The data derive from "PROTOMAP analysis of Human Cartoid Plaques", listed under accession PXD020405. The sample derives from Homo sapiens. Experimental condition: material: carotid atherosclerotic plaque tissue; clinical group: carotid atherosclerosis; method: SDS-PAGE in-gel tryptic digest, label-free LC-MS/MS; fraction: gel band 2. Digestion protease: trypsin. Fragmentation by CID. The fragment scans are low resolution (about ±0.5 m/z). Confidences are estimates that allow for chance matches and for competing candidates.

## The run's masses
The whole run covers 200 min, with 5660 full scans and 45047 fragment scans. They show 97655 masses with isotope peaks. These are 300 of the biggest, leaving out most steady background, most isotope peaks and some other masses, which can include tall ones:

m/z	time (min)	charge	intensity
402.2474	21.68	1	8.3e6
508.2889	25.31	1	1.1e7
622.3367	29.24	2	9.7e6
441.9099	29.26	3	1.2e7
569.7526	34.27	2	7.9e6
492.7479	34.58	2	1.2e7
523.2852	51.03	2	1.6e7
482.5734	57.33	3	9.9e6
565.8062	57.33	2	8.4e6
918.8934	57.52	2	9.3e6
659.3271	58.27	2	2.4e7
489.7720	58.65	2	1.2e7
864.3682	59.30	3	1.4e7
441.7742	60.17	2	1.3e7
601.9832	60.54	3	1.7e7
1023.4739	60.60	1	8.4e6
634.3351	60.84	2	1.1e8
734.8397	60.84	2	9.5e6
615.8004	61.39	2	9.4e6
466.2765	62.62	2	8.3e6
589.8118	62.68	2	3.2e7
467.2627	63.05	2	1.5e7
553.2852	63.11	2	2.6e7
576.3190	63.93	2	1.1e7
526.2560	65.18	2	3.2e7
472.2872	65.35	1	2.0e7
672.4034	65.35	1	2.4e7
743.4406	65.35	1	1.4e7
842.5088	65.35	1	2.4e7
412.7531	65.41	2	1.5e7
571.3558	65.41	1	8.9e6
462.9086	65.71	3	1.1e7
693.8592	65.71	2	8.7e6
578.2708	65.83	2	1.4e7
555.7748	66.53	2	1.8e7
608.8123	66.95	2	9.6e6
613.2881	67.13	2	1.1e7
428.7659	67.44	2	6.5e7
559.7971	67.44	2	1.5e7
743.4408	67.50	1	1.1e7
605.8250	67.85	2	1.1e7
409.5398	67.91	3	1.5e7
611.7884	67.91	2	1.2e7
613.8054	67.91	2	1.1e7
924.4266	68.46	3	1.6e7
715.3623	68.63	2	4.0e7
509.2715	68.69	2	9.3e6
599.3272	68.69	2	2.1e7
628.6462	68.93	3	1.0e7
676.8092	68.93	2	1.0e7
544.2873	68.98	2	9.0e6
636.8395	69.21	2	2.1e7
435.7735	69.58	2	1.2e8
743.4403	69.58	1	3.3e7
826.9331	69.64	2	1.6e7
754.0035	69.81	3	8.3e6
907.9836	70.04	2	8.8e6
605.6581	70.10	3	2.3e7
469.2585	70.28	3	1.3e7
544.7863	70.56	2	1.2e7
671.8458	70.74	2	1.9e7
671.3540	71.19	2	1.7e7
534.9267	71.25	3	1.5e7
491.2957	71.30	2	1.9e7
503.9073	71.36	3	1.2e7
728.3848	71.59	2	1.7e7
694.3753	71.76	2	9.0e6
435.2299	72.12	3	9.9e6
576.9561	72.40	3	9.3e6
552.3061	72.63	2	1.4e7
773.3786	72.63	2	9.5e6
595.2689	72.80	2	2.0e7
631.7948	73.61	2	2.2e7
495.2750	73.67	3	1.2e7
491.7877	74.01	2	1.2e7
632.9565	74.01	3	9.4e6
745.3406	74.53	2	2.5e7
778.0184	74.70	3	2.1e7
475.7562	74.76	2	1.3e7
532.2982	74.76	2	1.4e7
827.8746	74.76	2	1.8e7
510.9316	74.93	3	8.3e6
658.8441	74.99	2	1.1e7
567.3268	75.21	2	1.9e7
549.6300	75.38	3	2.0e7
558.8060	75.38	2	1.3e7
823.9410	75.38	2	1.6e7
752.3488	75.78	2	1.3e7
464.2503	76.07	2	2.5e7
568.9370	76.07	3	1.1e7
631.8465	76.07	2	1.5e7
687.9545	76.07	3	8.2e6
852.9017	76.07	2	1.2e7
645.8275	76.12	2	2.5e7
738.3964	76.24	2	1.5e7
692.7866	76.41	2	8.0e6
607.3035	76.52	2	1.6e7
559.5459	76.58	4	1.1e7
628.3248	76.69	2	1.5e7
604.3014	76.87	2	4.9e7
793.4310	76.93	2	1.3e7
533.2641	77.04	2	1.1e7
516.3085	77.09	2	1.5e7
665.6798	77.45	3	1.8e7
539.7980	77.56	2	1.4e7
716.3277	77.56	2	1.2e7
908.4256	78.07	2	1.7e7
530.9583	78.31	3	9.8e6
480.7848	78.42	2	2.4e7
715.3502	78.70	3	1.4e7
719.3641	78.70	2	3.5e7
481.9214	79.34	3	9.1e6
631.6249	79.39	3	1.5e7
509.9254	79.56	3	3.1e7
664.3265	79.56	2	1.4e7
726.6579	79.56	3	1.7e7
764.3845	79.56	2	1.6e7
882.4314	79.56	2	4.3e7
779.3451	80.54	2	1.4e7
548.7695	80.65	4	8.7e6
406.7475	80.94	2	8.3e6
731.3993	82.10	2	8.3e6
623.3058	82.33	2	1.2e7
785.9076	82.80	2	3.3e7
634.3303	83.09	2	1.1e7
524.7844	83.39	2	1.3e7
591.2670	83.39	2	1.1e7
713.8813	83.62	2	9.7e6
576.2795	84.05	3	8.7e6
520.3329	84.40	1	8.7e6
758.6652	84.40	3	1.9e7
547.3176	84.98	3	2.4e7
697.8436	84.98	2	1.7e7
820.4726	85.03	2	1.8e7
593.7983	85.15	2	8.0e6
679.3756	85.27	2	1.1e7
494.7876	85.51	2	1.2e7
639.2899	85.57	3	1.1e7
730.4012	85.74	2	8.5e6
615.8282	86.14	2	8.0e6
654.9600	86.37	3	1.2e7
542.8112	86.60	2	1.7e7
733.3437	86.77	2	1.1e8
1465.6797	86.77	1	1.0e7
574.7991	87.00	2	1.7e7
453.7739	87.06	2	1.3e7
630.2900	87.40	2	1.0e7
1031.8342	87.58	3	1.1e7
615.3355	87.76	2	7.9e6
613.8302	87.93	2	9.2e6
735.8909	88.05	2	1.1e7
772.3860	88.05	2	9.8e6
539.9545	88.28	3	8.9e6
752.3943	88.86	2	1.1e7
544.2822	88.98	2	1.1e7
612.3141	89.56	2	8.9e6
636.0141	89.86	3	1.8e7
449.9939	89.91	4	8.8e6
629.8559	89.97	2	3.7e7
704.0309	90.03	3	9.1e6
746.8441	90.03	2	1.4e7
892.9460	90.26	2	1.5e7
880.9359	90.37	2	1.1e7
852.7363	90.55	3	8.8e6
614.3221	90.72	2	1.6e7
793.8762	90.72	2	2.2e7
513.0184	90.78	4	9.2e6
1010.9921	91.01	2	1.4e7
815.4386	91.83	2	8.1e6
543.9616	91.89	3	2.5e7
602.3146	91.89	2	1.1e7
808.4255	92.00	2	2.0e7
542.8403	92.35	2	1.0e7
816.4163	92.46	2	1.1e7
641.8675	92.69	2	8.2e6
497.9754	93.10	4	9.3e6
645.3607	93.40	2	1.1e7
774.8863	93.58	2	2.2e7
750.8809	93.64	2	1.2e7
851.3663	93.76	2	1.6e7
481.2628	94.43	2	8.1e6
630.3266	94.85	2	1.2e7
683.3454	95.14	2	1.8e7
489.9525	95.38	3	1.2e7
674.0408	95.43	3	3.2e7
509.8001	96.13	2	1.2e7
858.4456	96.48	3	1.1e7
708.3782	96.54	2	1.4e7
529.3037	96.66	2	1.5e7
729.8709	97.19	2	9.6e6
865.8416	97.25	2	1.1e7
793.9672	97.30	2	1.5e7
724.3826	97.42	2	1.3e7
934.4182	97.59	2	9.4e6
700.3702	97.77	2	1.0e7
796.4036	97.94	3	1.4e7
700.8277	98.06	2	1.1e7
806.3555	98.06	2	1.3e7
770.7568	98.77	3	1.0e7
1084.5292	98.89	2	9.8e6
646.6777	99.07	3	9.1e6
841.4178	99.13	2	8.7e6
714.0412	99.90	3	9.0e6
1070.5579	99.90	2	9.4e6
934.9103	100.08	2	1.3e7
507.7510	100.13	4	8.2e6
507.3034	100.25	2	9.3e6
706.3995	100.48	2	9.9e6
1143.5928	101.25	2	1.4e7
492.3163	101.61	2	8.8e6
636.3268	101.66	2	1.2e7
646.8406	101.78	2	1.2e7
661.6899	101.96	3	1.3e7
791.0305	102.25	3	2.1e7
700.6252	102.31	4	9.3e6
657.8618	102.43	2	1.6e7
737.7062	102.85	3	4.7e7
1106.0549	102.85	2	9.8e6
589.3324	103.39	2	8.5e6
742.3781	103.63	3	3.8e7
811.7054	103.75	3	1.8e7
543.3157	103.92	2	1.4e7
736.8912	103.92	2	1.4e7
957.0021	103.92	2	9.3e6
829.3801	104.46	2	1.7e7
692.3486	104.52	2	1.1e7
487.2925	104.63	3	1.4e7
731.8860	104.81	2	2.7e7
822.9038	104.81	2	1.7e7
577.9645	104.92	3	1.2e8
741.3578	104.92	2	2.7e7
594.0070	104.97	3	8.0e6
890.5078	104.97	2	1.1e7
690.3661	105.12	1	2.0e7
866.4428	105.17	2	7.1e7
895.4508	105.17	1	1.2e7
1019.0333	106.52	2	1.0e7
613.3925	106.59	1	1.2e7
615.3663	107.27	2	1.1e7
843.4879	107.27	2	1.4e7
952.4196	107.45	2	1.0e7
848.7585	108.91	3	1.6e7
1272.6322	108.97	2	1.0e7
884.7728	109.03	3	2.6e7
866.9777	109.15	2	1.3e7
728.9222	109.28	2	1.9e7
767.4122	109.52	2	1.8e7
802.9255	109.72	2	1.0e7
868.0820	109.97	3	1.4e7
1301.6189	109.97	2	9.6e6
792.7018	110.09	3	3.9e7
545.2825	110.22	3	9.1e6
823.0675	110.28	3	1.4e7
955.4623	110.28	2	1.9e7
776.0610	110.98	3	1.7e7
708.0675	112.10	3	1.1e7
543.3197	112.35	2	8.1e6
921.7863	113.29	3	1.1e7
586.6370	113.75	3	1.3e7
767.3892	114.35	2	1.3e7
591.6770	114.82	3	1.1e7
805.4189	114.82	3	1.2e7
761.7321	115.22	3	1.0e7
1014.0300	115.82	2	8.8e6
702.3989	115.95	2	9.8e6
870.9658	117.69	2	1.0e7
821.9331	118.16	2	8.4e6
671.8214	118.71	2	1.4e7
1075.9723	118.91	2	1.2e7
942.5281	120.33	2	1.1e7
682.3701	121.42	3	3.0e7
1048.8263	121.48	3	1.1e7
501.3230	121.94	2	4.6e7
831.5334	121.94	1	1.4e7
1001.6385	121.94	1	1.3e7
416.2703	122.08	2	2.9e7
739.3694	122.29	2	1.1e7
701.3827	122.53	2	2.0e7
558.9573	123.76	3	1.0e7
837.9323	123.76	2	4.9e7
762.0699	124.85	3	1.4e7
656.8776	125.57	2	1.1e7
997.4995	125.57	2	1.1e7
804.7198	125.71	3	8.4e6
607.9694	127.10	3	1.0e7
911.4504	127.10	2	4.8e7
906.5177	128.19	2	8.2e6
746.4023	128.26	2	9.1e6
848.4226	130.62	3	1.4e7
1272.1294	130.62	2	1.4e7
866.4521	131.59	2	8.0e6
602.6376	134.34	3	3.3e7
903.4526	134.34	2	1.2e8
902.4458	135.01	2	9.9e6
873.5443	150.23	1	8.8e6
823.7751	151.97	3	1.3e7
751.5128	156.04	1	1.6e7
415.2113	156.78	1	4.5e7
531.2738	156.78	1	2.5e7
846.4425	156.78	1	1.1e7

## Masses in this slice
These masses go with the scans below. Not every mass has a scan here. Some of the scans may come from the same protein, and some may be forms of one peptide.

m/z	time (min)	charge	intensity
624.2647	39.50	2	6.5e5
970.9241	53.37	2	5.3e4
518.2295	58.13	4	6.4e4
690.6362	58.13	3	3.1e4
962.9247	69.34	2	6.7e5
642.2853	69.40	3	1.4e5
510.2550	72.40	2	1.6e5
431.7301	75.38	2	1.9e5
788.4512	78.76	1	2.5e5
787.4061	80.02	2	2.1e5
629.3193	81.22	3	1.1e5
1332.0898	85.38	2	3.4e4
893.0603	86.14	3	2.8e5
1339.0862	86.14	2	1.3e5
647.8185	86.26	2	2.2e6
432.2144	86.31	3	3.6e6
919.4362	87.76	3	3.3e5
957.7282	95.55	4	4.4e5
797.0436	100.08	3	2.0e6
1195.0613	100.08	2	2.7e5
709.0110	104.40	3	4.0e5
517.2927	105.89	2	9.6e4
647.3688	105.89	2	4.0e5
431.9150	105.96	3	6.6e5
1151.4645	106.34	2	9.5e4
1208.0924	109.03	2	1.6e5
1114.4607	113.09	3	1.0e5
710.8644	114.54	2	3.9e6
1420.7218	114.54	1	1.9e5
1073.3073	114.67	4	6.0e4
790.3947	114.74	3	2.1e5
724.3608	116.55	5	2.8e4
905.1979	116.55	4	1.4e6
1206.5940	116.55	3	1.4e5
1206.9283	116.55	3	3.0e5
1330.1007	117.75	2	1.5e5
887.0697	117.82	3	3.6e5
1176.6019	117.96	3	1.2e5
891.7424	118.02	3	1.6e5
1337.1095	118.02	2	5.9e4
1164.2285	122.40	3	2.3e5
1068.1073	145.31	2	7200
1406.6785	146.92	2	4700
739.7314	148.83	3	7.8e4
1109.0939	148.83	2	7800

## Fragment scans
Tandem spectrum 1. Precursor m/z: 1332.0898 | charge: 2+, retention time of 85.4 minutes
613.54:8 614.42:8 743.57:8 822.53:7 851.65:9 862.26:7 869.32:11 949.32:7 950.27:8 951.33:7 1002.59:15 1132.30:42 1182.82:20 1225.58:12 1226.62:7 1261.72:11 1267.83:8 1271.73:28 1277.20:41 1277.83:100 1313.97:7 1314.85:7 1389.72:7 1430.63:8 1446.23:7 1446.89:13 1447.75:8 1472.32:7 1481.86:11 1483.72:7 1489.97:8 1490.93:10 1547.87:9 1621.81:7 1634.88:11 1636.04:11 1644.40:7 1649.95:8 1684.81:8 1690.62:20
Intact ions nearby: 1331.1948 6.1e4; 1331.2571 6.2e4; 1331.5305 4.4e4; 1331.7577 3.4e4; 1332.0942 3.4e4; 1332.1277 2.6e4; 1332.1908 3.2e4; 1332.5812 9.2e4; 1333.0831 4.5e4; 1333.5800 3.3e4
Annotated peaks:
614.42: y6+
743.57: y7+
1002.59: y9+
1261.72: y11+
1389.72: y12+
1446.89: y13+
1547.87: y14+
1634.88: y15+
1132.30: y20++
1182.82: y21++
1447.75: y13+ isotope
1636.04: y15+ isotope
Proposed sequence: GIETPQC[Carbamidomethyl]DQSTGQC[Carbamidomethyl]VC[Carbamidomethyl]VEGVEGPR, strong, 90%

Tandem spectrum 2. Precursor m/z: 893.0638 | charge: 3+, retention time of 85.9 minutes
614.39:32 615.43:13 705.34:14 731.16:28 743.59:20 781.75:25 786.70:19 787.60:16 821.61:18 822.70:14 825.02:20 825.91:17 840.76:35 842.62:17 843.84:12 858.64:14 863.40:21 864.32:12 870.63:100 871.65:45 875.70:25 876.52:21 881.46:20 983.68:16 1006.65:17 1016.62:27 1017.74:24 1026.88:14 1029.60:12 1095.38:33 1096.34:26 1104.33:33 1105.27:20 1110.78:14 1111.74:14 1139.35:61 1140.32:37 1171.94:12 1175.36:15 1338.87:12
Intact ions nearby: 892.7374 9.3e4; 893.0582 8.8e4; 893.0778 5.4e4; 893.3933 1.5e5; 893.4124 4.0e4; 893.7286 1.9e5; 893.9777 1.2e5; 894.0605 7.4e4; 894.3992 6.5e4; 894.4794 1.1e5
Annotated peaks:
614.39: y6+
743.59: y7+
842.62: y8+
1016.62: y9+
731.16: y13++
781.75: y14++
825.02: y15++
1026.88: y18++
1139.35: y20++
786.70: b7+
1029.60: b9+
1110.78: b20++
1175.36: b21++
615.43: y6+ isotope
Proposed sequence: GIETPQC[Carbamidomethyl]DQSTGQC[Carbamidomethyl]VC[Propionamide]VEGVEGPR, weak, 40%

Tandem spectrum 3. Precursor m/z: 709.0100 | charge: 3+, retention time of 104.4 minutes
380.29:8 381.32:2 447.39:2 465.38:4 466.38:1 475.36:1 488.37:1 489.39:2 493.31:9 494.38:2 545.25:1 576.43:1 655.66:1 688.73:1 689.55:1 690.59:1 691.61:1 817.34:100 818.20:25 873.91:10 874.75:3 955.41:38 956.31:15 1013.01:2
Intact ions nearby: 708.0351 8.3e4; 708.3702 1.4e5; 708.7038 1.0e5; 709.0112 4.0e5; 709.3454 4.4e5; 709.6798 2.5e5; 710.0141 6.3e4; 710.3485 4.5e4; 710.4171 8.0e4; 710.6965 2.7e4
Annotated peaks:
817.34: y15++
873.91: y16++
955.41: y17++
380.29: b3+
493.31: b4+
465.38: a4+
381.32: b3+ isotope
494.38: b4+ isotope
Proposed sequence: TDYIPLLDVDEKTGN[Deamidated]SESK, weak, 50%

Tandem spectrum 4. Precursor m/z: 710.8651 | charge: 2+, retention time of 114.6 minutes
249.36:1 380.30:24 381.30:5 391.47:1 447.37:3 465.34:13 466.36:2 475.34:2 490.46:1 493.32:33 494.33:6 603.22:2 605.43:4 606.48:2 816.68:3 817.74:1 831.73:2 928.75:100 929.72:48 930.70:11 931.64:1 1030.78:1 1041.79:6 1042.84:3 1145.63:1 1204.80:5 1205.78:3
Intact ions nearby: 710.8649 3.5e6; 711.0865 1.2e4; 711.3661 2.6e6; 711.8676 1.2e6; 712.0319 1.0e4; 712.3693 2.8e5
Annotated peaks:
490.46: y4+
605.43: y5+
928.75: y8+
1041.79: y9+
1204.80: y10+
603.22: y10++
380.30: b3+
493.32: b4+
816.68: b7+
931.64: b8+
1030.78: b9+
381.30: b3+ isotope
494.33: b4+ isotope
606.48: y5+ isotope
817.74: b7+ isotope
929.72: y8+ isotope
1042.84: y9+ isotope
1205.78: y10+ isotope
Proposed sequence: TDYIPLLDVDEK, very strong, 99%

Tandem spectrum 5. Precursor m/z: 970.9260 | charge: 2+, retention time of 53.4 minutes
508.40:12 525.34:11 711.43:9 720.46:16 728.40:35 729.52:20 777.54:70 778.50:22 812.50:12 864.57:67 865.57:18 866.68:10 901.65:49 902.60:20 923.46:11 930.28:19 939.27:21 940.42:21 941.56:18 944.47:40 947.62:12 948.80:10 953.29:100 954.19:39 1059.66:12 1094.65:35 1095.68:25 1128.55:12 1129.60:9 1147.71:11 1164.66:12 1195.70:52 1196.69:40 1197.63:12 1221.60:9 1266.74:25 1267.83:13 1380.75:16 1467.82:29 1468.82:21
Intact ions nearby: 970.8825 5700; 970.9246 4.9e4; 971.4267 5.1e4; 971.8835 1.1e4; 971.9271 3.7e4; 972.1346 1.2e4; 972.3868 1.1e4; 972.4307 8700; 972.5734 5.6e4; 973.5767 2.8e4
Annotated peaks:
508.40: y4+
720.46: y6+
777.54: y7+
864.57: y8+
1094.65: y10+
1195.70: y11+
1266.74: y12+
1380.75: y13+
1467.82: y14+
1164.66: b12+
1221.60: b13+
947.62: y9-H2O+
728.40: b8-H2O+
729.52: b8-H2O+ isotope
778.50: y7+ isotope
865.57: y8+ isotope
1095.68: y10+ isotope
1196.69: y11+ isotope
1267.83: y12+ isotope
1468.82: y14+ isotope
Proposed sequence: EGESASNATETSGPDM[Oxidation]TIK, very strong, 99%

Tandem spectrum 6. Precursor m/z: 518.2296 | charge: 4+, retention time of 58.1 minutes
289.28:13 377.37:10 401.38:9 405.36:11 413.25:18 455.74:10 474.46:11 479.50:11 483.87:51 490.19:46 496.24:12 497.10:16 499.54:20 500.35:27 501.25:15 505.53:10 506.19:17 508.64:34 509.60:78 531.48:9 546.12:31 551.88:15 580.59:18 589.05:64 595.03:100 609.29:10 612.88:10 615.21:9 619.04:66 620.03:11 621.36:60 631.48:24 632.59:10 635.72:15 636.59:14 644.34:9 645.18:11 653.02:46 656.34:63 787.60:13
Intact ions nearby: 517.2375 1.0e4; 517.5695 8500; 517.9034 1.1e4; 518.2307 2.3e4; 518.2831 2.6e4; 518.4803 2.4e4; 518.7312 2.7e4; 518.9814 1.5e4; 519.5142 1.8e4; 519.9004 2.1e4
Annotated peaks:
401.38: y3+
497.10: y7++
619.04: y9++
455.74: y10+++
595.03: y13+++
653.02: y14+++
289.28: b2+
546.12: b4+
621.36: b9++
Proposed sequence: NC[Propionamide]EQC[Carbamidomethyl]KPFYYQHPER, strong, 85%

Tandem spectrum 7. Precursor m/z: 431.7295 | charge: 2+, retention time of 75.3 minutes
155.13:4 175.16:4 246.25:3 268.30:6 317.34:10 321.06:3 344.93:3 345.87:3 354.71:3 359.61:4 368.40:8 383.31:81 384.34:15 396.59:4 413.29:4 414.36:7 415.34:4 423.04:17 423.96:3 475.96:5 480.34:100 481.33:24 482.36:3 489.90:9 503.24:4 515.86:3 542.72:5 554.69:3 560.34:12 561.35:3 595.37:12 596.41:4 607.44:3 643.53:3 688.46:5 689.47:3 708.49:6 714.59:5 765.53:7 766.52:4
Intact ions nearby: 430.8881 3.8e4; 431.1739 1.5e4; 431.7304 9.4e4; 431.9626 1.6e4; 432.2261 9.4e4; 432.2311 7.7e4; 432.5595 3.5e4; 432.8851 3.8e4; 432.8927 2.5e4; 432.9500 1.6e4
Annotated peaks:
175.16: y1+
480.34: y4+
595.37: y5+
708.49: y6+
765.53: y7+
155.13: b2+
268.30: b3+
688.46: b7+
383.31: y3+ or b4+
423.04: precursor-H2O++
481.33: y4+ isotope
596.41: y5+ isotope
689.47: b7+ isotope
766.52: y7+ isotope
Proposed sequence: PGLDPAHR, very strong, 99%

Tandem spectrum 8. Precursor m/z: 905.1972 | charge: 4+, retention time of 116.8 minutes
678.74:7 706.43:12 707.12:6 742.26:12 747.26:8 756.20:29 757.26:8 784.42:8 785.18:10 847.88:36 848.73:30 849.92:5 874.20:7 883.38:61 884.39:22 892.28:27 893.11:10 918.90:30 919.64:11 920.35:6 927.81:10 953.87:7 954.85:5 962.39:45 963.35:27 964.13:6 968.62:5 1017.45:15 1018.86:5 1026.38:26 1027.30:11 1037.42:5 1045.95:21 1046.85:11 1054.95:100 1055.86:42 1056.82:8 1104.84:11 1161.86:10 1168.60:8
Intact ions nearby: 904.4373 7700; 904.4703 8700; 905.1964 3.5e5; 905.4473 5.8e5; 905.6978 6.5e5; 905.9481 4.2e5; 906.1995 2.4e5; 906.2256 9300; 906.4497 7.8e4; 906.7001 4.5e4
Annotated peaks:
1104.84: y11+
847.88: y16++
883.38: y17++
962.39: y19++
1026.38: y20++
1054.95: y21++
1161.86: y23++
968.62: b9+
1168.60: b11+
706.43: b13++
756.20: b14++
784.42: b15++
892.28: b17++
927.81: b18++
874.20: y17-H2O++
Proposed sequence: GISEDSHLESLQDVGQSAAPTFMISPETVTGTGKK, strong, 90%

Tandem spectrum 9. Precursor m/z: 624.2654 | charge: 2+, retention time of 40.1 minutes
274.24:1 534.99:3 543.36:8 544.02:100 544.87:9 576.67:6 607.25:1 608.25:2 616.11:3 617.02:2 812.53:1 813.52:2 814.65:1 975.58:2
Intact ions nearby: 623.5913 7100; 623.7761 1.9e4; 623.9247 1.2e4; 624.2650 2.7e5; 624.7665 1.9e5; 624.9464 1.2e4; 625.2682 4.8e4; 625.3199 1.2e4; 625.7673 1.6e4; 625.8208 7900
Annotated peaks: no assignments
Proposed sequence: unknown

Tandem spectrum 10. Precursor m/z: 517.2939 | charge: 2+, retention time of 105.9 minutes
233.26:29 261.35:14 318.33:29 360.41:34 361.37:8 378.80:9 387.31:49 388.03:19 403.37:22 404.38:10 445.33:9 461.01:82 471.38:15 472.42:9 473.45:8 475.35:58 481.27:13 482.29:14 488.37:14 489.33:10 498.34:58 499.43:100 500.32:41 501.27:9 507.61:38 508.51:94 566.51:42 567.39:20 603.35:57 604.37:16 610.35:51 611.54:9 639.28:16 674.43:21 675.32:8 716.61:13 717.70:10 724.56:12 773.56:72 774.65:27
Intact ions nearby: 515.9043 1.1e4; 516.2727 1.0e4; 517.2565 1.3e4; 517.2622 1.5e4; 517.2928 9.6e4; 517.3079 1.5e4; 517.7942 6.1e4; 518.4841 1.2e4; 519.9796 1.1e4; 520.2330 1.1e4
Annotated peaks:
360.41: y3+
475.35: y4+
603.35: y5+
716.61: y6+
773.56: y7+
387.31: y7++
461.01: y8++
261.35: b2+
318.33: b3+
674.43: b6+
233.26: a2+
403.37: a4+
508.51: precursor-H2O++
361.37: y3+ isotope
604.37: y5+ isotope
675.32: b6+ isotope
774.65: y7+ isotope
Proposed sequence: LFGIQDGKR, very strong, 99%

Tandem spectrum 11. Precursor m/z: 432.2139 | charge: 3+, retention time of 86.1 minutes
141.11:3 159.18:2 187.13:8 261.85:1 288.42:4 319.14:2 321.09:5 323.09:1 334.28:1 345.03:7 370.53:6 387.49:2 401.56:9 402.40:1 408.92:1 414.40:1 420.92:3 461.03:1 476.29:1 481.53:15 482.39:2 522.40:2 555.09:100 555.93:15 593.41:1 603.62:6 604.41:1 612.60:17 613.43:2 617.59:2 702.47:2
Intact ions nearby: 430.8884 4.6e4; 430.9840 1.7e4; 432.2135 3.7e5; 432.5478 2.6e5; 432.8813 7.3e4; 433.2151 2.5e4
Annotated peaks:
159.18: b2++
555.09: b4+
288.42: y5-H2O++
555.93: b4+ isotope
Proposed sequence: RC[Carbamidomethyl]HTM[Oxidation]AFVTR, strong, 85%

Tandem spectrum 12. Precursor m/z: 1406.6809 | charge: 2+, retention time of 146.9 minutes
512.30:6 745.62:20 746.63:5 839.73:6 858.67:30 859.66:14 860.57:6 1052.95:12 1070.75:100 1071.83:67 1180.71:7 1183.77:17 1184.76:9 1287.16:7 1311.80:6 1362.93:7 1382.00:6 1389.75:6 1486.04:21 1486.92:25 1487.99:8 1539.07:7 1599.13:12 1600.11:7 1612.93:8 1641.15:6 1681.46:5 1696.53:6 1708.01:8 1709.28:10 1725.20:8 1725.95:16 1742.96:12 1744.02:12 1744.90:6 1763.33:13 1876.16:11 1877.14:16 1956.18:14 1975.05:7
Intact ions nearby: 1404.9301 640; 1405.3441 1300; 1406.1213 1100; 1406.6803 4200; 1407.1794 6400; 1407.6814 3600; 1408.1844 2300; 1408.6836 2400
Annotated peaks:
745.62: y6+
858.67: y7+
1070.75: y9+
1183.77: y10+
1311.80: y11+
1486.04: y13+
1599.13: y14+
1876.16: y16+
1975.05: y17+
1742.96: b17+
1382.00: y12-NH3+
1612.93: b16-NH3+
1725.95: b17-NH3+
746.63: y6+ isotope
859.66: y7+ isotope
1071.83: y9+ isotope
1184.76: y10+ isotope
1600.11: y14+ isotope
1744.02: b17+ isotope
Proposed sequence: GFSSTDGDAVNYISSQLPDLPILC[Carbamidomethyl]SR, strong, 90%

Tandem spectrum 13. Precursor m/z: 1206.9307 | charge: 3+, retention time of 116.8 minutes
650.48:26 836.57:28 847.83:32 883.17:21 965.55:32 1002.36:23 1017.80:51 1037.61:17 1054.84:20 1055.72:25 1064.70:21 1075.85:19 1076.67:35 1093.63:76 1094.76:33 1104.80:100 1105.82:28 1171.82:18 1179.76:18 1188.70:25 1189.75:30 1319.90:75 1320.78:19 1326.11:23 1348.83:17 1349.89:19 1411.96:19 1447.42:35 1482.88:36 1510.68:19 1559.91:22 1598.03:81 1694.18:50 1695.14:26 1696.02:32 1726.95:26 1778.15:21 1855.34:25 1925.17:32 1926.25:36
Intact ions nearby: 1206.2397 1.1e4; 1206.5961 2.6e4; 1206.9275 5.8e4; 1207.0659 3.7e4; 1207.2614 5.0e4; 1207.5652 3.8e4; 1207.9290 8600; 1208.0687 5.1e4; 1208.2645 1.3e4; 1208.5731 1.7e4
Annotated peaks:
1017.80: y10+
1104.80: y11+
1348.83: y13+
1694.18: y16+
847.83: y16++
1054.84: y21++
1326.11: y26++
1055.72: b10+
1411.96: b13+
1696.02: b16+
1925.17: b19+
1349.89: b26++
1037.61: b10-H2O+
1482.88: a14+
883.17: y17++ or b17-H2O++
1105.82: y11+ isotope
1695.14: y16+ isotope
1926.25: b19+ isotope
Proposed sequence: GISEDSHLESLQDVGQSAAPTFMISPETVTGTGKK isolated at M+1, moderate, 80% / GISEDSHLESLQDVGQ[Deamidated]SAAPTFMISPETVTGTGKK, very weak, 5%
A deamidated peptide is hard to tell from a heavier isotope of the unmodified one.

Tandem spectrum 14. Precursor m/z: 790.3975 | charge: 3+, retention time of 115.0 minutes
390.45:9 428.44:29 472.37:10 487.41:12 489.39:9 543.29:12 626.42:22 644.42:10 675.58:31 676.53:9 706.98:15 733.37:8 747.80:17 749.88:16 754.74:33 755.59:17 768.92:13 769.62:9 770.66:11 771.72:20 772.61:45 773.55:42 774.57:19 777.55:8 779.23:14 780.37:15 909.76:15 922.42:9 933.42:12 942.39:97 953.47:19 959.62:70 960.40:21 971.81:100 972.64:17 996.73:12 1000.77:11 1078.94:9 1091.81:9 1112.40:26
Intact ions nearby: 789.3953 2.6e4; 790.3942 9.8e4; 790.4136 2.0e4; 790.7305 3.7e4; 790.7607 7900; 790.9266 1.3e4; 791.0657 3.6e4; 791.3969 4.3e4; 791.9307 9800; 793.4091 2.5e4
Annotated peaks:
428.44: y4+
770.66: y7+
1000.77: y9+
706.98: y13++
780.37: y14++
942.39: y17++
1078.94: y19++
487.41: b4+
971.81: b17++
1112.40: b20++
Proposed sequence: NVC[Carbamidomethyl]LPPEM[Oxidation]EVALTEDQVPALK, strong, 90%

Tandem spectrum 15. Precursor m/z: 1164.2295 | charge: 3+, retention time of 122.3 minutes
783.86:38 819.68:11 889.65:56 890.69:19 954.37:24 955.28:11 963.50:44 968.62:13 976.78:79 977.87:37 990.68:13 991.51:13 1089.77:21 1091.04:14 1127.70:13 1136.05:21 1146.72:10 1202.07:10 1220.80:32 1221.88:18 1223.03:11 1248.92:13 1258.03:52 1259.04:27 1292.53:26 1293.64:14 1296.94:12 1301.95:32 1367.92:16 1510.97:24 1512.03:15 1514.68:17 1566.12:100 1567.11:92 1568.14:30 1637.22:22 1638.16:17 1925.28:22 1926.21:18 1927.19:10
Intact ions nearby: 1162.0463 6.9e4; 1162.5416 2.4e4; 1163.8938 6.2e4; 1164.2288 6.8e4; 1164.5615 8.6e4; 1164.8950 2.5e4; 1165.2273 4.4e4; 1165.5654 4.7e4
Annotated peaks:
889.65: y9+
976.78: y10+
1089.77: y11+
1220.80: y12+
1367.92: y13+
1566.12: y15+
783.86: y15++
1637.22: y16+
968.62: b9+
1296.94: b12+
1510.97: b14+
1258.03: b24++
1301.95: b25++
890.69: y9+ isotope
977.87: y10+ isotope
1221.88: y12+ isotope
1512.03: b14+ isotope
1567.11: y15+ isotope
1638.16: y16+ isotope
Proposed sequence: GISEDSHLESLQDVGQ[Deamidated]SAAPTFMISPETVTGTGK, very weak, 35% / GISEDSHLESLQ[Deamidated]DVGQSAAPTFMISPETVTGTGK, very weak, 35%
Positional isomers that this scan does not fully resolve.

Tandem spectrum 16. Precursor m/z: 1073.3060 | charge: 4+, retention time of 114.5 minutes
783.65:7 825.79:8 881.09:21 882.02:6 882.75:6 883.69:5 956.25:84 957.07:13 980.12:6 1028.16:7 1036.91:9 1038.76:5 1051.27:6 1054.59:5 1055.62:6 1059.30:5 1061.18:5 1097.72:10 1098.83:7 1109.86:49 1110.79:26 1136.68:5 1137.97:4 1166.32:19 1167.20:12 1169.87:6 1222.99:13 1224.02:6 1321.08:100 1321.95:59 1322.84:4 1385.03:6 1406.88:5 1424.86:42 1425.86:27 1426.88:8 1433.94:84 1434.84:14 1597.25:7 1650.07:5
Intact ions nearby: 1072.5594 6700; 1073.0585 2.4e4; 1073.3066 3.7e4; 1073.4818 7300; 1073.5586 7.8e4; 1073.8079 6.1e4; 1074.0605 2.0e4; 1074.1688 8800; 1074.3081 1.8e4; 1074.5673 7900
Annotated peaks:
1109.86: y21++
1222.99: y23++
1321.08: y25++
1433.94: y27++
956.25: y27+++
783.65: b7+
882.75: b8+
1097.72: b10+
1424.86: b13+
1650.07: b15+
825.79: b15++
980.12: b18++
1036.91: b19++
1406.88: b13-H2O+
1098.83: b10+ isotope
1425.86: b13+ isotope
Proposed sequence: KEPEVTVVSQPTEPQPVLIPSININSDSGEN[Deamidated]KEEIGSLSK, very weak, 25% / KEPEVTVVSQPTEPQPVLIPSIN[Deamidated]INSDSGENKEEIGSLSK, very weak, 25% / KEPEVTVVSQPTEPQPVLIPSININ[Deamidated]SDSGENKEEIGSLSK, very weak, 25%
Positional isomers that this scan does not fully resolve.

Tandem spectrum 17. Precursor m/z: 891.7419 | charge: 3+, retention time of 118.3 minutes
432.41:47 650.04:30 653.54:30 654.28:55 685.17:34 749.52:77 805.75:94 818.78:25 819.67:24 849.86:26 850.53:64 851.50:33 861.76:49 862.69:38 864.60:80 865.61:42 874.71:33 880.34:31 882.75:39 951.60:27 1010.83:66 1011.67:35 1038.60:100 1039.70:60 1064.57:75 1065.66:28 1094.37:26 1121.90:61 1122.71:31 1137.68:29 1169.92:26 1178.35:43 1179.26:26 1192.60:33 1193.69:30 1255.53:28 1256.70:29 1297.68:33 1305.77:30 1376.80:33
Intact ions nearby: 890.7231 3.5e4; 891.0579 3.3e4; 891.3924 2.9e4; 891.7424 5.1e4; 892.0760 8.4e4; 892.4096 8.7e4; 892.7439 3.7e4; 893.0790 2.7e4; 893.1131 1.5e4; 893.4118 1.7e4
Annotated peaks:
432.41: y4+
749.52: y7+
864.60: y8+
1038.60: y9+
1137.68: y10+
1297.68: y11+
685.17: y12++
805.75: y14++
1010.83: y18++
654.28: b5+
850.53: b7+
951.60: b8+
1064.57: b9+
1192.60: b10+
1305.77: b11+
653.54: b11++
1376.80: b12+
818.78: b14++
1121.90: b19++
1178.35: b20++
851.50: b7+ isotope
865.61: y8+ isotope
1039.70: y9+ isotope
1065.66: b9+ isotope
1193.69: b10+ isotope
Proposed sequence: SC[Carbamidomethyl]YQDPVTLQLAC[Carbamidomethyl]VC[Propionamide]DPGYIGSR, strong, 90%

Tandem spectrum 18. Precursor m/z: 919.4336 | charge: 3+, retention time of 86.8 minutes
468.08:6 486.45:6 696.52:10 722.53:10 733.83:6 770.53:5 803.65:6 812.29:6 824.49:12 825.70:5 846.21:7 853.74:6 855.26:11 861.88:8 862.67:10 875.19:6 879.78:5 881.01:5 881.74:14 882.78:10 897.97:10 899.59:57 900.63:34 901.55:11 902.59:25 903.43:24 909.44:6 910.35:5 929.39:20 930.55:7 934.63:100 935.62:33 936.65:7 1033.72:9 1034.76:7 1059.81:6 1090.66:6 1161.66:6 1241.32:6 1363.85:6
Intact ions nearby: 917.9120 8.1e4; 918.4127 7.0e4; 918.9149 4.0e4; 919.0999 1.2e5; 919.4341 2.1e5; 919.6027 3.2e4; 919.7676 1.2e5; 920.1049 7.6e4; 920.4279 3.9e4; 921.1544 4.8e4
Annotated peaks:
722.53: y6+
934.63: y8+
468.08: y8++
1033.72: y9+
1161.66: y10+
1363.85: y12+
929.39: y17++
824.49: y22+++
899.59: b8+
881.74: b8-H2O+
902.59: b17-H2O++
882.78: b8-H2O+ isotope
900.63: b8+ isotope
935.62: y8+ isotope
1034.76: y9+ isotope
Proposed sequence: EGVQKEDIPPADLSDQVPDTESETR isolated at M+1, weak, 55% / EGVQKEDIPPADLSDQ[Deamidated]VPDTESETR, very weak, 25%
A deamidated peptide is hard to tell from a heavier isotope of the unmodified one.

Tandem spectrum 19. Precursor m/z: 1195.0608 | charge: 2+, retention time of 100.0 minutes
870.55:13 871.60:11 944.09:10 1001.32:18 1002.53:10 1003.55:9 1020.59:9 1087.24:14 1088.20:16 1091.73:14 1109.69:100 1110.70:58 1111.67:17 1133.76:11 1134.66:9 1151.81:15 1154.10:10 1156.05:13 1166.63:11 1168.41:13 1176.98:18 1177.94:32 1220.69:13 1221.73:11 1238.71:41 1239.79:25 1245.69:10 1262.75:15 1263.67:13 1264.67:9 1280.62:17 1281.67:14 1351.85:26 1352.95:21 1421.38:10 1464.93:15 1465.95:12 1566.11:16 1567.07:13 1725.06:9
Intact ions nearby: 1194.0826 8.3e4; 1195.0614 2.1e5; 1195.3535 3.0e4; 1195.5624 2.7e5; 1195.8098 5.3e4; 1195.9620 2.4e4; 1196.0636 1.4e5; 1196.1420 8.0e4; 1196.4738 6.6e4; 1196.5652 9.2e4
Annotated peaks:
870.55: y8+
1109.69: y11+
1238.71: y12+
1351.85: y13+
1464.93: y14+
944.09: y18++
1001.32: y19++
1087.24: y21++
1280.62: b12+
1220.69: y12-H2O+
1020.59: b10-H2O+
1262.75: b12-H2O+
1110.70: y11+ isotope
1239.79: y12+ isotope
1281.67: b12+ isotope
1352.95: y13+ isotope
1465.95: y14+ isotope
Proposed sequence: SEGDNYSATLLEPAASSLSPDHK, strong, 90%

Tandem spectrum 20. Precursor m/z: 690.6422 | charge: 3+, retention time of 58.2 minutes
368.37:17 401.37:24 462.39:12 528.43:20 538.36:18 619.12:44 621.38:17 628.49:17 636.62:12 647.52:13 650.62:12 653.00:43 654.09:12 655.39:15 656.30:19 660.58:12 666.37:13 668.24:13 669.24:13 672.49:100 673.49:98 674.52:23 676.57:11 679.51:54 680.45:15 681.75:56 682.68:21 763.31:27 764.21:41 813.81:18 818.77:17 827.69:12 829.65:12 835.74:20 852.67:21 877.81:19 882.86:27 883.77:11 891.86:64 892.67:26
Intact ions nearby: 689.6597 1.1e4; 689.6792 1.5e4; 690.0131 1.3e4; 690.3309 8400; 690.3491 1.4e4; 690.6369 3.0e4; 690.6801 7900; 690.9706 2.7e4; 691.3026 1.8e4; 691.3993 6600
Annotated peaks:
401.37: y3+
538.36: y4+
666.37: y5+
619.12: y9++
763.31: y11++
891.86: y13++
653.00: y14+++
621.38: b9++
835.74: b12++
Proposed sequence: NC[Propionamide]EQC[Carbamidomethyl]KPFYYQHPER, weak, 40%

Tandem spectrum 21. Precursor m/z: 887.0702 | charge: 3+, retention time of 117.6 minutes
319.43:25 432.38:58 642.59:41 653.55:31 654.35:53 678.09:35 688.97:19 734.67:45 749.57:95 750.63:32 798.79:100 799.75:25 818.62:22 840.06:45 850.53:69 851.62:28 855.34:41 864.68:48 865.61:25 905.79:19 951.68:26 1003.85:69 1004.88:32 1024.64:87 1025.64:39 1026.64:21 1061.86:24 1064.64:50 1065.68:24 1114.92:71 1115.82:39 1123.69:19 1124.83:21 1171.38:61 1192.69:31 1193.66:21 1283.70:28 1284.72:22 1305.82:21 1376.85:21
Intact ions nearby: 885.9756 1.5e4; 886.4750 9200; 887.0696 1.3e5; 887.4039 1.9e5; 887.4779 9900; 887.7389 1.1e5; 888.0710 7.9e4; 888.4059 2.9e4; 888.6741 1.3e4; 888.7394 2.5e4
Compared with scan 17, this peptide measures about 14.02 Da lighter. Recurring here: scan 17's b10+, b11+, b11++, b12+, b14++, y4+, y7+ and y8+. Moved by the same mass, divided by the ion's charge: scan 17's b19++ to 1114.92, b20++ to 1171.38, y9+ to 1024.64, y10+ to 1123.69, y11+ to 1283.70.
Annotated peaks:
319.43: y3+
432.38: y4+
749.57: y7+
864.68: y8+
1024.64: y9+
1123.69: y10+
1283.70: y11+
642.59: y11++
678.09: y12++
734.67: y13++
798.79: y14++
855.34: y15++
905.79: y16++
1003.85: y18++
654.35: b5+
850.53: b7+
951.68: b8+
1064.64: b9+
1192.69: b10+
1305.82: b11+
653.55: b11++
1376.85: b12+
688.97: b12++
818.62: b14++
1114.92: b19++
1171.38: b20++
750.63: y7+ isotope
851.62: b7+ isotope
865.61: y8+ isotope
1025.64: y9+ isotope
1065.68: b9+ isotope
1193.66: b10+ isotope
1284.72: y11+ isotope
Proposed sequence: SC[Carbamidomethyl]YQDPVTLQLAC[Carbamidomethyl]VC[Carbamidomethyl]DPGYIGSR, very strong, 99%

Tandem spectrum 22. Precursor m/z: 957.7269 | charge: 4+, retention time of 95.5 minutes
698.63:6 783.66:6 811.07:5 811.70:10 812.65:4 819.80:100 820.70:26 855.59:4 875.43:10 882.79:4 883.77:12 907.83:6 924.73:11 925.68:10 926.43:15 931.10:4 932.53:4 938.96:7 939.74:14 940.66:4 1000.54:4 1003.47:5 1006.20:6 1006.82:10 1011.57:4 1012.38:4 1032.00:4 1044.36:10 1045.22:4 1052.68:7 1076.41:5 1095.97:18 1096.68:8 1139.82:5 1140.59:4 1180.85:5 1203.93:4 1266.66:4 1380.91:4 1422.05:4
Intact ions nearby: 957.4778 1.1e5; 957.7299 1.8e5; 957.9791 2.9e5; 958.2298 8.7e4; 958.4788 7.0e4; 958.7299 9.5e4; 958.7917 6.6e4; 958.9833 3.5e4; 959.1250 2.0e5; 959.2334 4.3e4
Annotated peaks: no assignments
Proposed sequence: no confident match

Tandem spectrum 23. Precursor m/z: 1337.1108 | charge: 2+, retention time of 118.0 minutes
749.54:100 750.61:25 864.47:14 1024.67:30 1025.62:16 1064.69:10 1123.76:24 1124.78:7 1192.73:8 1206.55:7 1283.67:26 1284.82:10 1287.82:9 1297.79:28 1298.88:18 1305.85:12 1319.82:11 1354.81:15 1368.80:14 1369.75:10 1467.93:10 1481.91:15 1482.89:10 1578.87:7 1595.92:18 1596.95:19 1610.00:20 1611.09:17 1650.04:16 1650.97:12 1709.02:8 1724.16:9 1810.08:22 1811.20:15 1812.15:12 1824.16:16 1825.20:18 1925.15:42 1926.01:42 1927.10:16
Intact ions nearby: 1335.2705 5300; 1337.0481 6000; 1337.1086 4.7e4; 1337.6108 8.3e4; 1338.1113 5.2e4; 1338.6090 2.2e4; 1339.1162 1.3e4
Annotated peaks:
749.54: y7+
1024.67: y9+
1123.76: y10+
1297.79: y11+
1368.80: y12+
1481.91: y13+
1610.00: y14+
1824.16: y16+
1064.69: b9+
1192.73: b10+
1305.85: b11+
1650.04: b14+
1810.08: b15+
1925.15: b16+
1287.82: b11-H2O+
750.61: y7+ isotope
1025.62: y9+ isotope
1124.78: y10+ isotope
1298.88: y11+ isotope
1369.75: y12+ isotope
1482.89: y13+ isotope
1611.09: y14+ isotope
1650.97: b14+ isotope
1811.20: b15+ isotope
1825.20: y16+ isotope
1926.01: b16+ isotope
Proposed sequence: SC[Carbamidomethyl]YQDPVTLQLAC[Propionamide]VC[Carbamidomethyl]DPGYIGSR, weak, 40%

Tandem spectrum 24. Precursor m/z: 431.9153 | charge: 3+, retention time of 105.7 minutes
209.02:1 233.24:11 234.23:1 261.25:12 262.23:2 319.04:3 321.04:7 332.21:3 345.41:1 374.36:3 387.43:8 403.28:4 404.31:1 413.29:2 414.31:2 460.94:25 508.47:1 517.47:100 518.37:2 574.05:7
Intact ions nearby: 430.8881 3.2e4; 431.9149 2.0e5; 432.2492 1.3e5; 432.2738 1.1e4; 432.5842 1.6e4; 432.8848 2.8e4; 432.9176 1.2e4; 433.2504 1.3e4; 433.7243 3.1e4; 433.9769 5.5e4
Annotated peaks:
387.43: y7++
460.94: y8++
517.47: y9++
574.05: y10++
261.25: b2+
374.36: b3+
233.24: a2+
Proposed sequence: FLLFGIQDGKR, strong, 90%

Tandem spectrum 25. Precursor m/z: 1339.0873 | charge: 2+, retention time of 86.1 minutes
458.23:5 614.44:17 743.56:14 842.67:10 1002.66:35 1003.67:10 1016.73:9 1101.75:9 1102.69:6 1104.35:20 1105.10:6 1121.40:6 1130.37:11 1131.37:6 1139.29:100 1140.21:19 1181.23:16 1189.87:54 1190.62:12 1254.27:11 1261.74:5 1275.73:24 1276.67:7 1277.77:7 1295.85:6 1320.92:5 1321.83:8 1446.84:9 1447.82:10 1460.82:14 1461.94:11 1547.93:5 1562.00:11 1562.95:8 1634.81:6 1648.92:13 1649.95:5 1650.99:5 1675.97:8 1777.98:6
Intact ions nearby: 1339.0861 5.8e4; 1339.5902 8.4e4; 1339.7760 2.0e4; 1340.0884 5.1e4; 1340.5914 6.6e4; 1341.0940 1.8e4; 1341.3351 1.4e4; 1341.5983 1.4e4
Compared with scan 1, this peptide measures about 13.99 Da heavier. Shared peaks include that scan's y6+, y7+ and y9+. Shifted by that mass, divided by the ion's charge: that scan's y11+ to 1275.73, y13+ to 1460.82, y14+ to 1562.00, y15+ to 1648.92, y20++ to 1139.29.
Annotated peaks:
614.44: y6+
743.56: y7+
842.67: y8+
1002.66: y9+
1101.75: y10+
1275.73: y11+
1460.82: y13+
1562.00: y14+
1648.92: y15+
1139.29: y20++
1189.87: y21++
1254.27: y22++
1675.97: b15+
1130.37: y20-H2O++
1003.67: y9+ isotope
1102.69: y10+ isotope
1276.67: y11+ isotope
1461.94: y13+ isotope
1562.95: y14+ isotope
1649.95: y15+ isotope
Proposed sequence: GIETPQC[Carbamidomethyl]DQSTGQC[Propionamide]VC[Carbamidomethyl]VEGVEGPR, strong, 90%

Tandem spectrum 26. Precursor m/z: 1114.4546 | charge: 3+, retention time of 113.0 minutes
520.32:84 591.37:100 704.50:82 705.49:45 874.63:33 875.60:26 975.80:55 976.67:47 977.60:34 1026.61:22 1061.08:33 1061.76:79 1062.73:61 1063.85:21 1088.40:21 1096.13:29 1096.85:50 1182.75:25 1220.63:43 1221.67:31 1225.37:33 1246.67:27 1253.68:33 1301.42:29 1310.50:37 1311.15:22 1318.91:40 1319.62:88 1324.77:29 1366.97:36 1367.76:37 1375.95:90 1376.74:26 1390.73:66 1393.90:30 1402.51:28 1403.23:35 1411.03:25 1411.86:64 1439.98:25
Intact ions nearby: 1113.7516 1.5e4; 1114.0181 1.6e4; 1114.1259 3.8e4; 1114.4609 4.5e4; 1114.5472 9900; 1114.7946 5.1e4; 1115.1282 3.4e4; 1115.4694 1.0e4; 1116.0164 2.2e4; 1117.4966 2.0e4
Annotated peaks:
520.32: y4+
591.37: y5+
704.50: y6+
874.63: y8+
975.80: y9+
1324.77: y12+
1061.08: y19++
1403.23: y26++
1411.86: b26++
Proposed sequence: C[Carbamidomethyl]TC[Carbamidomethyl]DPAGSQN[Deamidated]EGIC[Carbamidomethyl]DSYTDFSTGLIAGQC[Carbamidomethyl]R, weak, 50% / C[Carbamidomethyl]TC[Carbamidomethyl]DPAGSQ[Deamidated]NEGIC[Carbamidomethyl]DSYTDFSTGLIAGQC[Carbamidomethyl]R, very weak, 15%
Positional isomers that this scan does not fully resolve.

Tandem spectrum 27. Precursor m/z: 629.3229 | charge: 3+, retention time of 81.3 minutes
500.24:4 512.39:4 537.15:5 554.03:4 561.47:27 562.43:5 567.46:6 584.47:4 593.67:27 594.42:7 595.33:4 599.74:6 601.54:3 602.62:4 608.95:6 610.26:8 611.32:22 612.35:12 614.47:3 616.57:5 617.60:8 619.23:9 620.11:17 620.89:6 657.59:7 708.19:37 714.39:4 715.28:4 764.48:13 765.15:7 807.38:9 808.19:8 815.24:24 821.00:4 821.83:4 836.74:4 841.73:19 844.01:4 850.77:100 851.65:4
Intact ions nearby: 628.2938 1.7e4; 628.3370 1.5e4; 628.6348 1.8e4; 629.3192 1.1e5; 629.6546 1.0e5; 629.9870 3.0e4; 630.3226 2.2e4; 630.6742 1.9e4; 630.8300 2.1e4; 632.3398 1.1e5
Annotated peaks:
608.95: y9++
708.19: y11++
764.48: y12++
815.24: y13++
850.77: y14++
Proposed sequence: SVATITPE[Methyl]ELNC[Carbamidomethyl]ERPR, weak, 45% / SVATITPEELNC[Carbamidomethyl]E[Methyl]RPR, very weak, 15% / SVATITPEELNC[Carbamidomethyl]ER[Methyl]PR, very weak, 15% / SVATITPEE[Methyl]LNC[Carbamidomethyl]ERPR, very weak, 10%
Positional isomers that this scan does not fully resolve.

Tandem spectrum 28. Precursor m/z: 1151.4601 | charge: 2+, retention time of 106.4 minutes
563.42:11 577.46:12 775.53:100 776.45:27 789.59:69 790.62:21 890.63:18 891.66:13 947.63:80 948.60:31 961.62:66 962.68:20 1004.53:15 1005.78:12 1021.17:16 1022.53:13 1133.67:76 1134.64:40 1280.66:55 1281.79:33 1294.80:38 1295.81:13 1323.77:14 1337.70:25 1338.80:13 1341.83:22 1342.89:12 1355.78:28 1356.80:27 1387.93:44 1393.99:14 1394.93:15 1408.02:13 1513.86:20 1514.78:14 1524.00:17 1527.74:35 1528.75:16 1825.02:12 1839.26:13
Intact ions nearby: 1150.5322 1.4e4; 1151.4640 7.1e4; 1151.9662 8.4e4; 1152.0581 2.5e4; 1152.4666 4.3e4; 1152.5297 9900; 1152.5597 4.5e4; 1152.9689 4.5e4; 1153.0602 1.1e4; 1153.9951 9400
Annotated peaks:
563.42: y4+
775.53: y6+
890.63: y7+
947.63: y8+
1133.67: y9+
1280.66: y10+
1393.99: y11+
1825.02: y14+
1021.17: y16++
1022.53: b8+
1355.78: b10+
1527.74: b12+
1004.53: b8-H2O+
1337.70: b10-H2O+
776.45: y6+ isotope
891.66: y7+ isotope
948.60: y8+ isotope
1134.64: y9+ isotope
1281.79: y10+ isotope
1338.80: b10-H2O+ isotope
1356.80: b10+ isotope
1528.75: b12+ isotope
Proposed sequence: TC[Carbamidomethyl]SEC[Propionamide]QELFWGDPDVEC[Carbamidomethyl]R, moderate, 70%

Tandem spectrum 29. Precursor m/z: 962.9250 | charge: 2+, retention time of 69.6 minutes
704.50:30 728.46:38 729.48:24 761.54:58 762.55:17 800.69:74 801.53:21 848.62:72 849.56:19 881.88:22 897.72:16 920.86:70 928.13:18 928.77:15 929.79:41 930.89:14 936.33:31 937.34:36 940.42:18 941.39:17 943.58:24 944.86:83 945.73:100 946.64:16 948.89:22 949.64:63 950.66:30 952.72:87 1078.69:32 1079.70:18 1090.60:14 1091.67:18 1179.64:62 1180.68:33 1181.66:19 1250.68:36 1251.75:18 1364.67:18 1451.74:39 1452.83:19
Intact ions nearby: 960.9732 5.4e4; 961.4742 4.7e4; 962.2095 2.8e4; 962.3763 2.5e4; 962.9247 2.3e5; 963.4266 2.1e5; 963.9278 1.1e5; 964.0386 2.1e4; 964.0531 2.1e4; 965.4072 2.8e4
Against scan 5, this peptide measures about 16.00 Da lighter. Moved by the same mass: scan 5's y6+ to 704.50, y7+ to 761.54, y8+ to 848.62, y10+ to 1078.69, y11+ to 1179.64.
Annotated peaks:
704.50: y6+
761.54: y7+
848.62: y8+
949.64: y9+
1078.69: y10+
1179.64: y11+
1250.68: y12+
1364.67: y13+
1451.74: y14+
728.46: b8-H2O+
762.55: y7+ isotope
849.56: y8+ isotope
950.66: y9+ isotope
1079.70: y10+ isotope
1180.68: y11+ isotope
1251.75: y12+ isotope
1452.83: y14+ isotope
Proposed sequence: EGESASNATETSGPDMTIK, very strong, 99%

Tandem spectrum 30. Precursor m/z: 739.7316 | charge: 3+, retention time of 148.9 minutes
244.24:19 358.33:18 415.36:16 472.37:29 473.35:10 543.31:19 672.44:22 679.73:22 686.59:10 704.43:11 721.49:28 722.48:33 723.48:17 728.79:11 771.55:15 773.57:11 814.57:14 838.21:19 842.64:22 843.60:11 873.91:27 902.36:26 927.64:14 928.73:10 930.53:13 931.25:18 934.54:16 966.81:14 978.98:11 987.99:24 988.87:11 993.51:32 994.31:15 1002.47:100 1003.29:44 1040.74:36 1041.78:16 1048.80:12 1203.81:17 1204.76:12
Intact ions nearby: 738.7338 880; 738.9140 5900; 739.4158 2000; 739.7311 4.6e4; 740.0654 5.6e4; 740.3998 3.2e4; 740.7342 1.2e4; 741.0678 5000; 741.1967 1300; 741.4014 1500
Annotated peaks:
927.64: y7+
1040.74: y8+
1203.81: y9+
722.48: y11++
873.91: y14++
472.37: b4+
672.44: b6+
773.57: b7+ or y12++
928.73: y7+ isotope
1041.78: y8+ isotope
1204.76: y9+ isotope
Proposed sequence: KEDVISTLQYLNLINYYK, strong, 90%

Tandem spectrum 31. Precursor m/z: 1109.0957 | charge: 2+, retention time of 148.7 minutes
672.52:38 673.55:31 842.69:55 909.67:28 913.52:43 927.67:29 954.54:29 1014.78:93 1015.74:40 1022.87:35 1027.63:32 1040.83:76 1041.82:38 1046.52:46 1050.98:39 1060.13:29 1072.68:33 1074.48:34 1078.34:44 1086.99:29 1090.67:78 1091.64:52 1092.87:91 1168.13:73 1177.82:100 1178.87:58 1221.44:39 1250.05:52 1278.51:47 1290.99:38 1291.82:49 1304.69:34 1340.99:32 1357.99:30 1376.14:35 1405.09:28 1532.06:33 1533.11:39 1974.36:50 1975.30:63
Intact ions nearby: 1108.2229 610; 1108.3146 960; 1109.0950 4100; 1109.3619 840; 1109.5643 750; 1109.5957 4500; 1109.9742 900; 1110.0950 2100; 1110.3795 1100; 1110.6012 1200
The same neutral mass as scan 30, in a different charge state and at about the same time. Shared peaks include scan 30's b6+, y7+ and y8+.
Annotated peaks:
927.67: y7+
1040.83: y8+
672.52: b6+
1014.78: b9+
1177.82: b10+
1290.99: b11+
1405.09: b12+
954.54: b16++
909.67: y7-H2O+
1015.74: b9+ isotope
1041.82: y8+ isotope
1178.87: b10+ isotope
Proposed sequence: KEDVISTLQYLNLINYYK, strong, 90%

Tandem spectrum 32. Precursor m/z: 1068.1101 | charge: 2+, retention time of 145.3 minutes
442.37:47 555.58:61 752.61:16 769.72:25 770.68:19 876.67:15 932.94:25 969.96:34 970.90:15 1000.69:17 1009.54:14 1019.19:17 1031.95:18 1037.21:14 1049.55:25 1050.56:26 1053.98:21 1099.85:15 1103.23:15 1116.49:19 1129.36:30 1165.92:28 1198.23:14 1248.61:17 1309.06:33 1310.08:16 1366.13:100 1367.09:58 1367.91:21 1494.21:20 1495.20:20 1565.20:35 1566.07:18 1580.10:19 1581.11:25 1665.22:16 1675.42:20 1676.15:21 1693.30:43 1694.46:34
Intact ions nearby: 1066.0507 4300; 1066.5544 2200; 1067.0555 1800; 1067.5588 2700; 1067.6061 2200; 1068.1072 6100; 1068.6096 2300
Annotated peaks:
442.37: y4+
555.58: y5+
969.96: y9+
1309.06: y12+
1366.13: y13+
1494.21: y14+
1565.20: y15+
932.94: y17++
1165.92: b11+
1580.10: b15+
1693.30: b16+
752.61: b7-NH3+
1676.15: b16-NH3+
1665.22: a16+
769.72: b7+ or y7+
970.90: y9+ isotope
1310.08: y12+ isotope
1367.09: y13+ isotope
1495.20: y14+ isotope
1566.07: y15+ isotope
1694.46: b16+ isotope
Proposed sequence: NGVLWAQGPLETVTLLPVAR isolated at M+1, strong, 90%

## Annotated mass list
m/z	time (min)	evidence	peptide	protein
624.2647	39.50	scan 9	no label	-
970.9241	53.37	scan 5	EGESASNATETSGPDM[Oxidation]TIK	PALM2AKAP2
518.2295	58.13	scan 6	NC[Propionamide]EQC[Carbamidomethyl]KPFYYQHPER	LAMB1
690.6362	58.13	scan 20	NC[Propionamide]EQC[Carbamidomethyl]KPFYYQHPER (only a guess)	LAMB1, if the peptide is right
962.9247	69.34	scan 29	EGESASNATETSGPDMTIK	PALM2AKAP2
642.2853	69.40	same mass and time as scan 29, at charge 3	EGESASNATETSGPDMTIK	PALM2AKAP2
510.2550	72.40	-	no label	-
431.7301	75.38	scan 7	PGLDPAHR	TNXB
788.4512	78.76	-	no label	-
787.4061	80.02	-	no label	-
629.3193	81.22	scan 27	SVATITPE[Methyl]ELNC[Carbamidomethyl]ERPR (site uncertain)	PXDN
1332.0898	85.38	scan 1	GIETPQC[Carbamidomethyl]DQSTGQC[Carbamidomethyl]VC[Carbamidomethyl]VEGVEGPR	LAMB1
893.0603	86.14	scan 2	GIETPQC[Carbamidomethyl]DQSTGQC[Carbamidomethyl]VC[Propionamide]VEGVEGPR (only a guess)	LAMB1, if the peptide is right
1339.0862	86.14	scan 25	GIETPQC[Carbamidomethyl]DQSTGQC[Propionamide]VC[Carbamidomethyl]VEGVEGPR	LAMB1
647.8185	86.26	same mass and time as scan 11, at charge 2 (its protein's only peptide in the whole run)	RC[Carbamidomethyl]HTM[Oxidation]AFVTR	HADH (rests on one peptide)
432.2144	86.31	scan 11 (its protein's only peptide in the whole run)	RC[Carbamidomethyl]HTM[Oxidation]AFVTR	HADH (rests on one peptide)
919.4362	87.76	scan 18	EGVQKEDIPPADLSDQVPDTESETR isolated at M+1 (uncertain)	C3, if the peptide is right
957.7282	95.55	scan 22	no label	-
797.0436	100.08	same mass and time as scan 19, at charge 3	SEGDNYSATLLEPAASSLSPDHK	PALM2AKAP2
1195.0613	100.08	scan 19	SEGDNYSATLLEPAASSLSPDHK	PALM2AKAP2
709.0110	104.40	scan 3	TDYIPLLDVDEKTGN[Deamidated]SESK (uncertain)	MAP4, if the peptide is right
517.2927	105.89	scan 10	LFGIQDGKR	TNXB
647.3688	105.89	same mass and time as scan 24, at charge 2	FLLFGIQDGKR	TNXB
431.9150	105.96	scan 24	FLLFGIQDGKR	TNXB
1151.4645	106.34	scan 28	TC[Carbamidomethyl]SEC[Propionamide]QELFWGDPDVEC[Carbamidomethyl]R (uncertain)	LAMB1, if the peptide is right
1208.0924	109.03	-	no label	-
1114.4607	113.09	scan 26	C[Carbamidomethyl]TC[Carbamidomethyl]DPAGSQN[Deamidated]EGIC[Carbamidomethyl]DSYTDFSTGLIAGQC[Carbamidomethyl]R (uncertain)	LAMB1, if the peptide is right
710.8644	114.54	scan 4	TDYIPLLDVDEK	MAP4
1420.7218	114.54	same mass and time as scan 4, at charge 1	TDYIPLLDVDEK	MAP4
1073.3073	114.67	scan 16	KEPEVTVVSQPTEPQPVLIPSININSDSGEN[Deamidated]KEEIGSLSK (only a guess)	SLK, if the peptide is right
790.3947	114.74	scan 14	NVC[Carbamidomethyl]LPPEM[Oxidation]EVALTEDQVPALK	MAP4
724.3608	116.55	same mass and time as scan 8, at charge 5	GISEDSHLESLQDVGQSAAPTFMISPETVTGTGKK	MAP4
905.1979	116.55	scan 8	GISEDSHLESLQDVGQSAAPTFMISPETVTGTGKK	MAP4
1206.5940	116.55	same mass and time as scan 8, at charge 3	GISEDSHLESLQDVGQSAAPTFMISPETVTGTGKK	MAP4
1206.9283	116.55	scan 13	GISEDSHLESLQDVGQSAAPTFMISPETVTGTGKK isolated at M+1 (uncertain)	MAP4
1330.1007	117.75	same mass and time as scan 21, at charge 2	SC[Carbamidomethyl]YQDPVTLQLAC[Carbamidomethyl]VC[Carbamidomethyl]DPGYIGSR	LAMB1
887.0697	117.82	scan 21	SC[Carbamidomethyl]YQDPVTLQLAC[Carbamidomethyl]VC[Carbamidomethyl]DPGYIGSR	LAMB1
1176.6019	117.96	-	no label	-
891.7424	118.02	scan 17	SC[Carbamidomethyl]YQDPVTLQLAC[Carbamidomethyl]VC[Propionamide]DPGYIGSR	LAMB1
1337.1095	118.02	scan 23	SC[Carbamidomethyl]YQDPVTLQLAC[Propionamide]VC[Carbamidomethyl]DPGYIGSR (only a guess)	LAMB1, if the peptide is right
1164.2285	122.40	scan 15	GISEDSHLESLQDVGQ[Deamidated]SAAPTFMISPETVTGTGK (only a guess)	MAP4, if the peptide is right
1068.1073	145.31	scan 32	NGVLWAQGPLETVTLLPVAR isolated at M+1	SIGLEC1
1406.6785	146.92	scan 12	GFSSTDGDAVNYISSQLPDLPILC[Carbamidomethyl]SR	PALM2AKAP2
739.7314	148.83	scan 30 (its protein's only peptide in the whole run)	KEDVISTLQYLNLINYYK	KAT5 (rests on one peptide)
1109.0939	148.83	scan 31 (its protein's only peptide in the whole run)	KEDVISTLQYLNLINYYK	KAT5 (rests on one peptide)

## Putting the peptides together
- Scans 1, 6, 17, 21 and 25: 3 peptides of Laminin subunit beta-1 (LAMB1, P07942). These scans cover residues 373-387, 932-954 and 1138-1161 of its 1786 residues. Scans 2, 20, 23, 26 and 28 may belong here too.
- Scans 4, 8, 13 and 14: 3 peptides of Microtubule-associated protein 4 (MAP4, P27816). These scans cover residues 45-56, 533-553 and 600-634 of its 1152 residues. Scans 3 and 15 may belong here too.
- Scans 5, 12, 19 and 29: 3 peptides of PALM2-AKAP2 fusion protein (PALM2AKAP2, Q9Y2D5). These scans cover residues 125-150, 176-194 and 208-230 of its 1103 residues.
- Scans 7, 10 and 24: 3 peptides of Tenascin-X (TNXB, P22105). These scans cover residues 1643-1653 and 1832-1839 of its 4244 residues.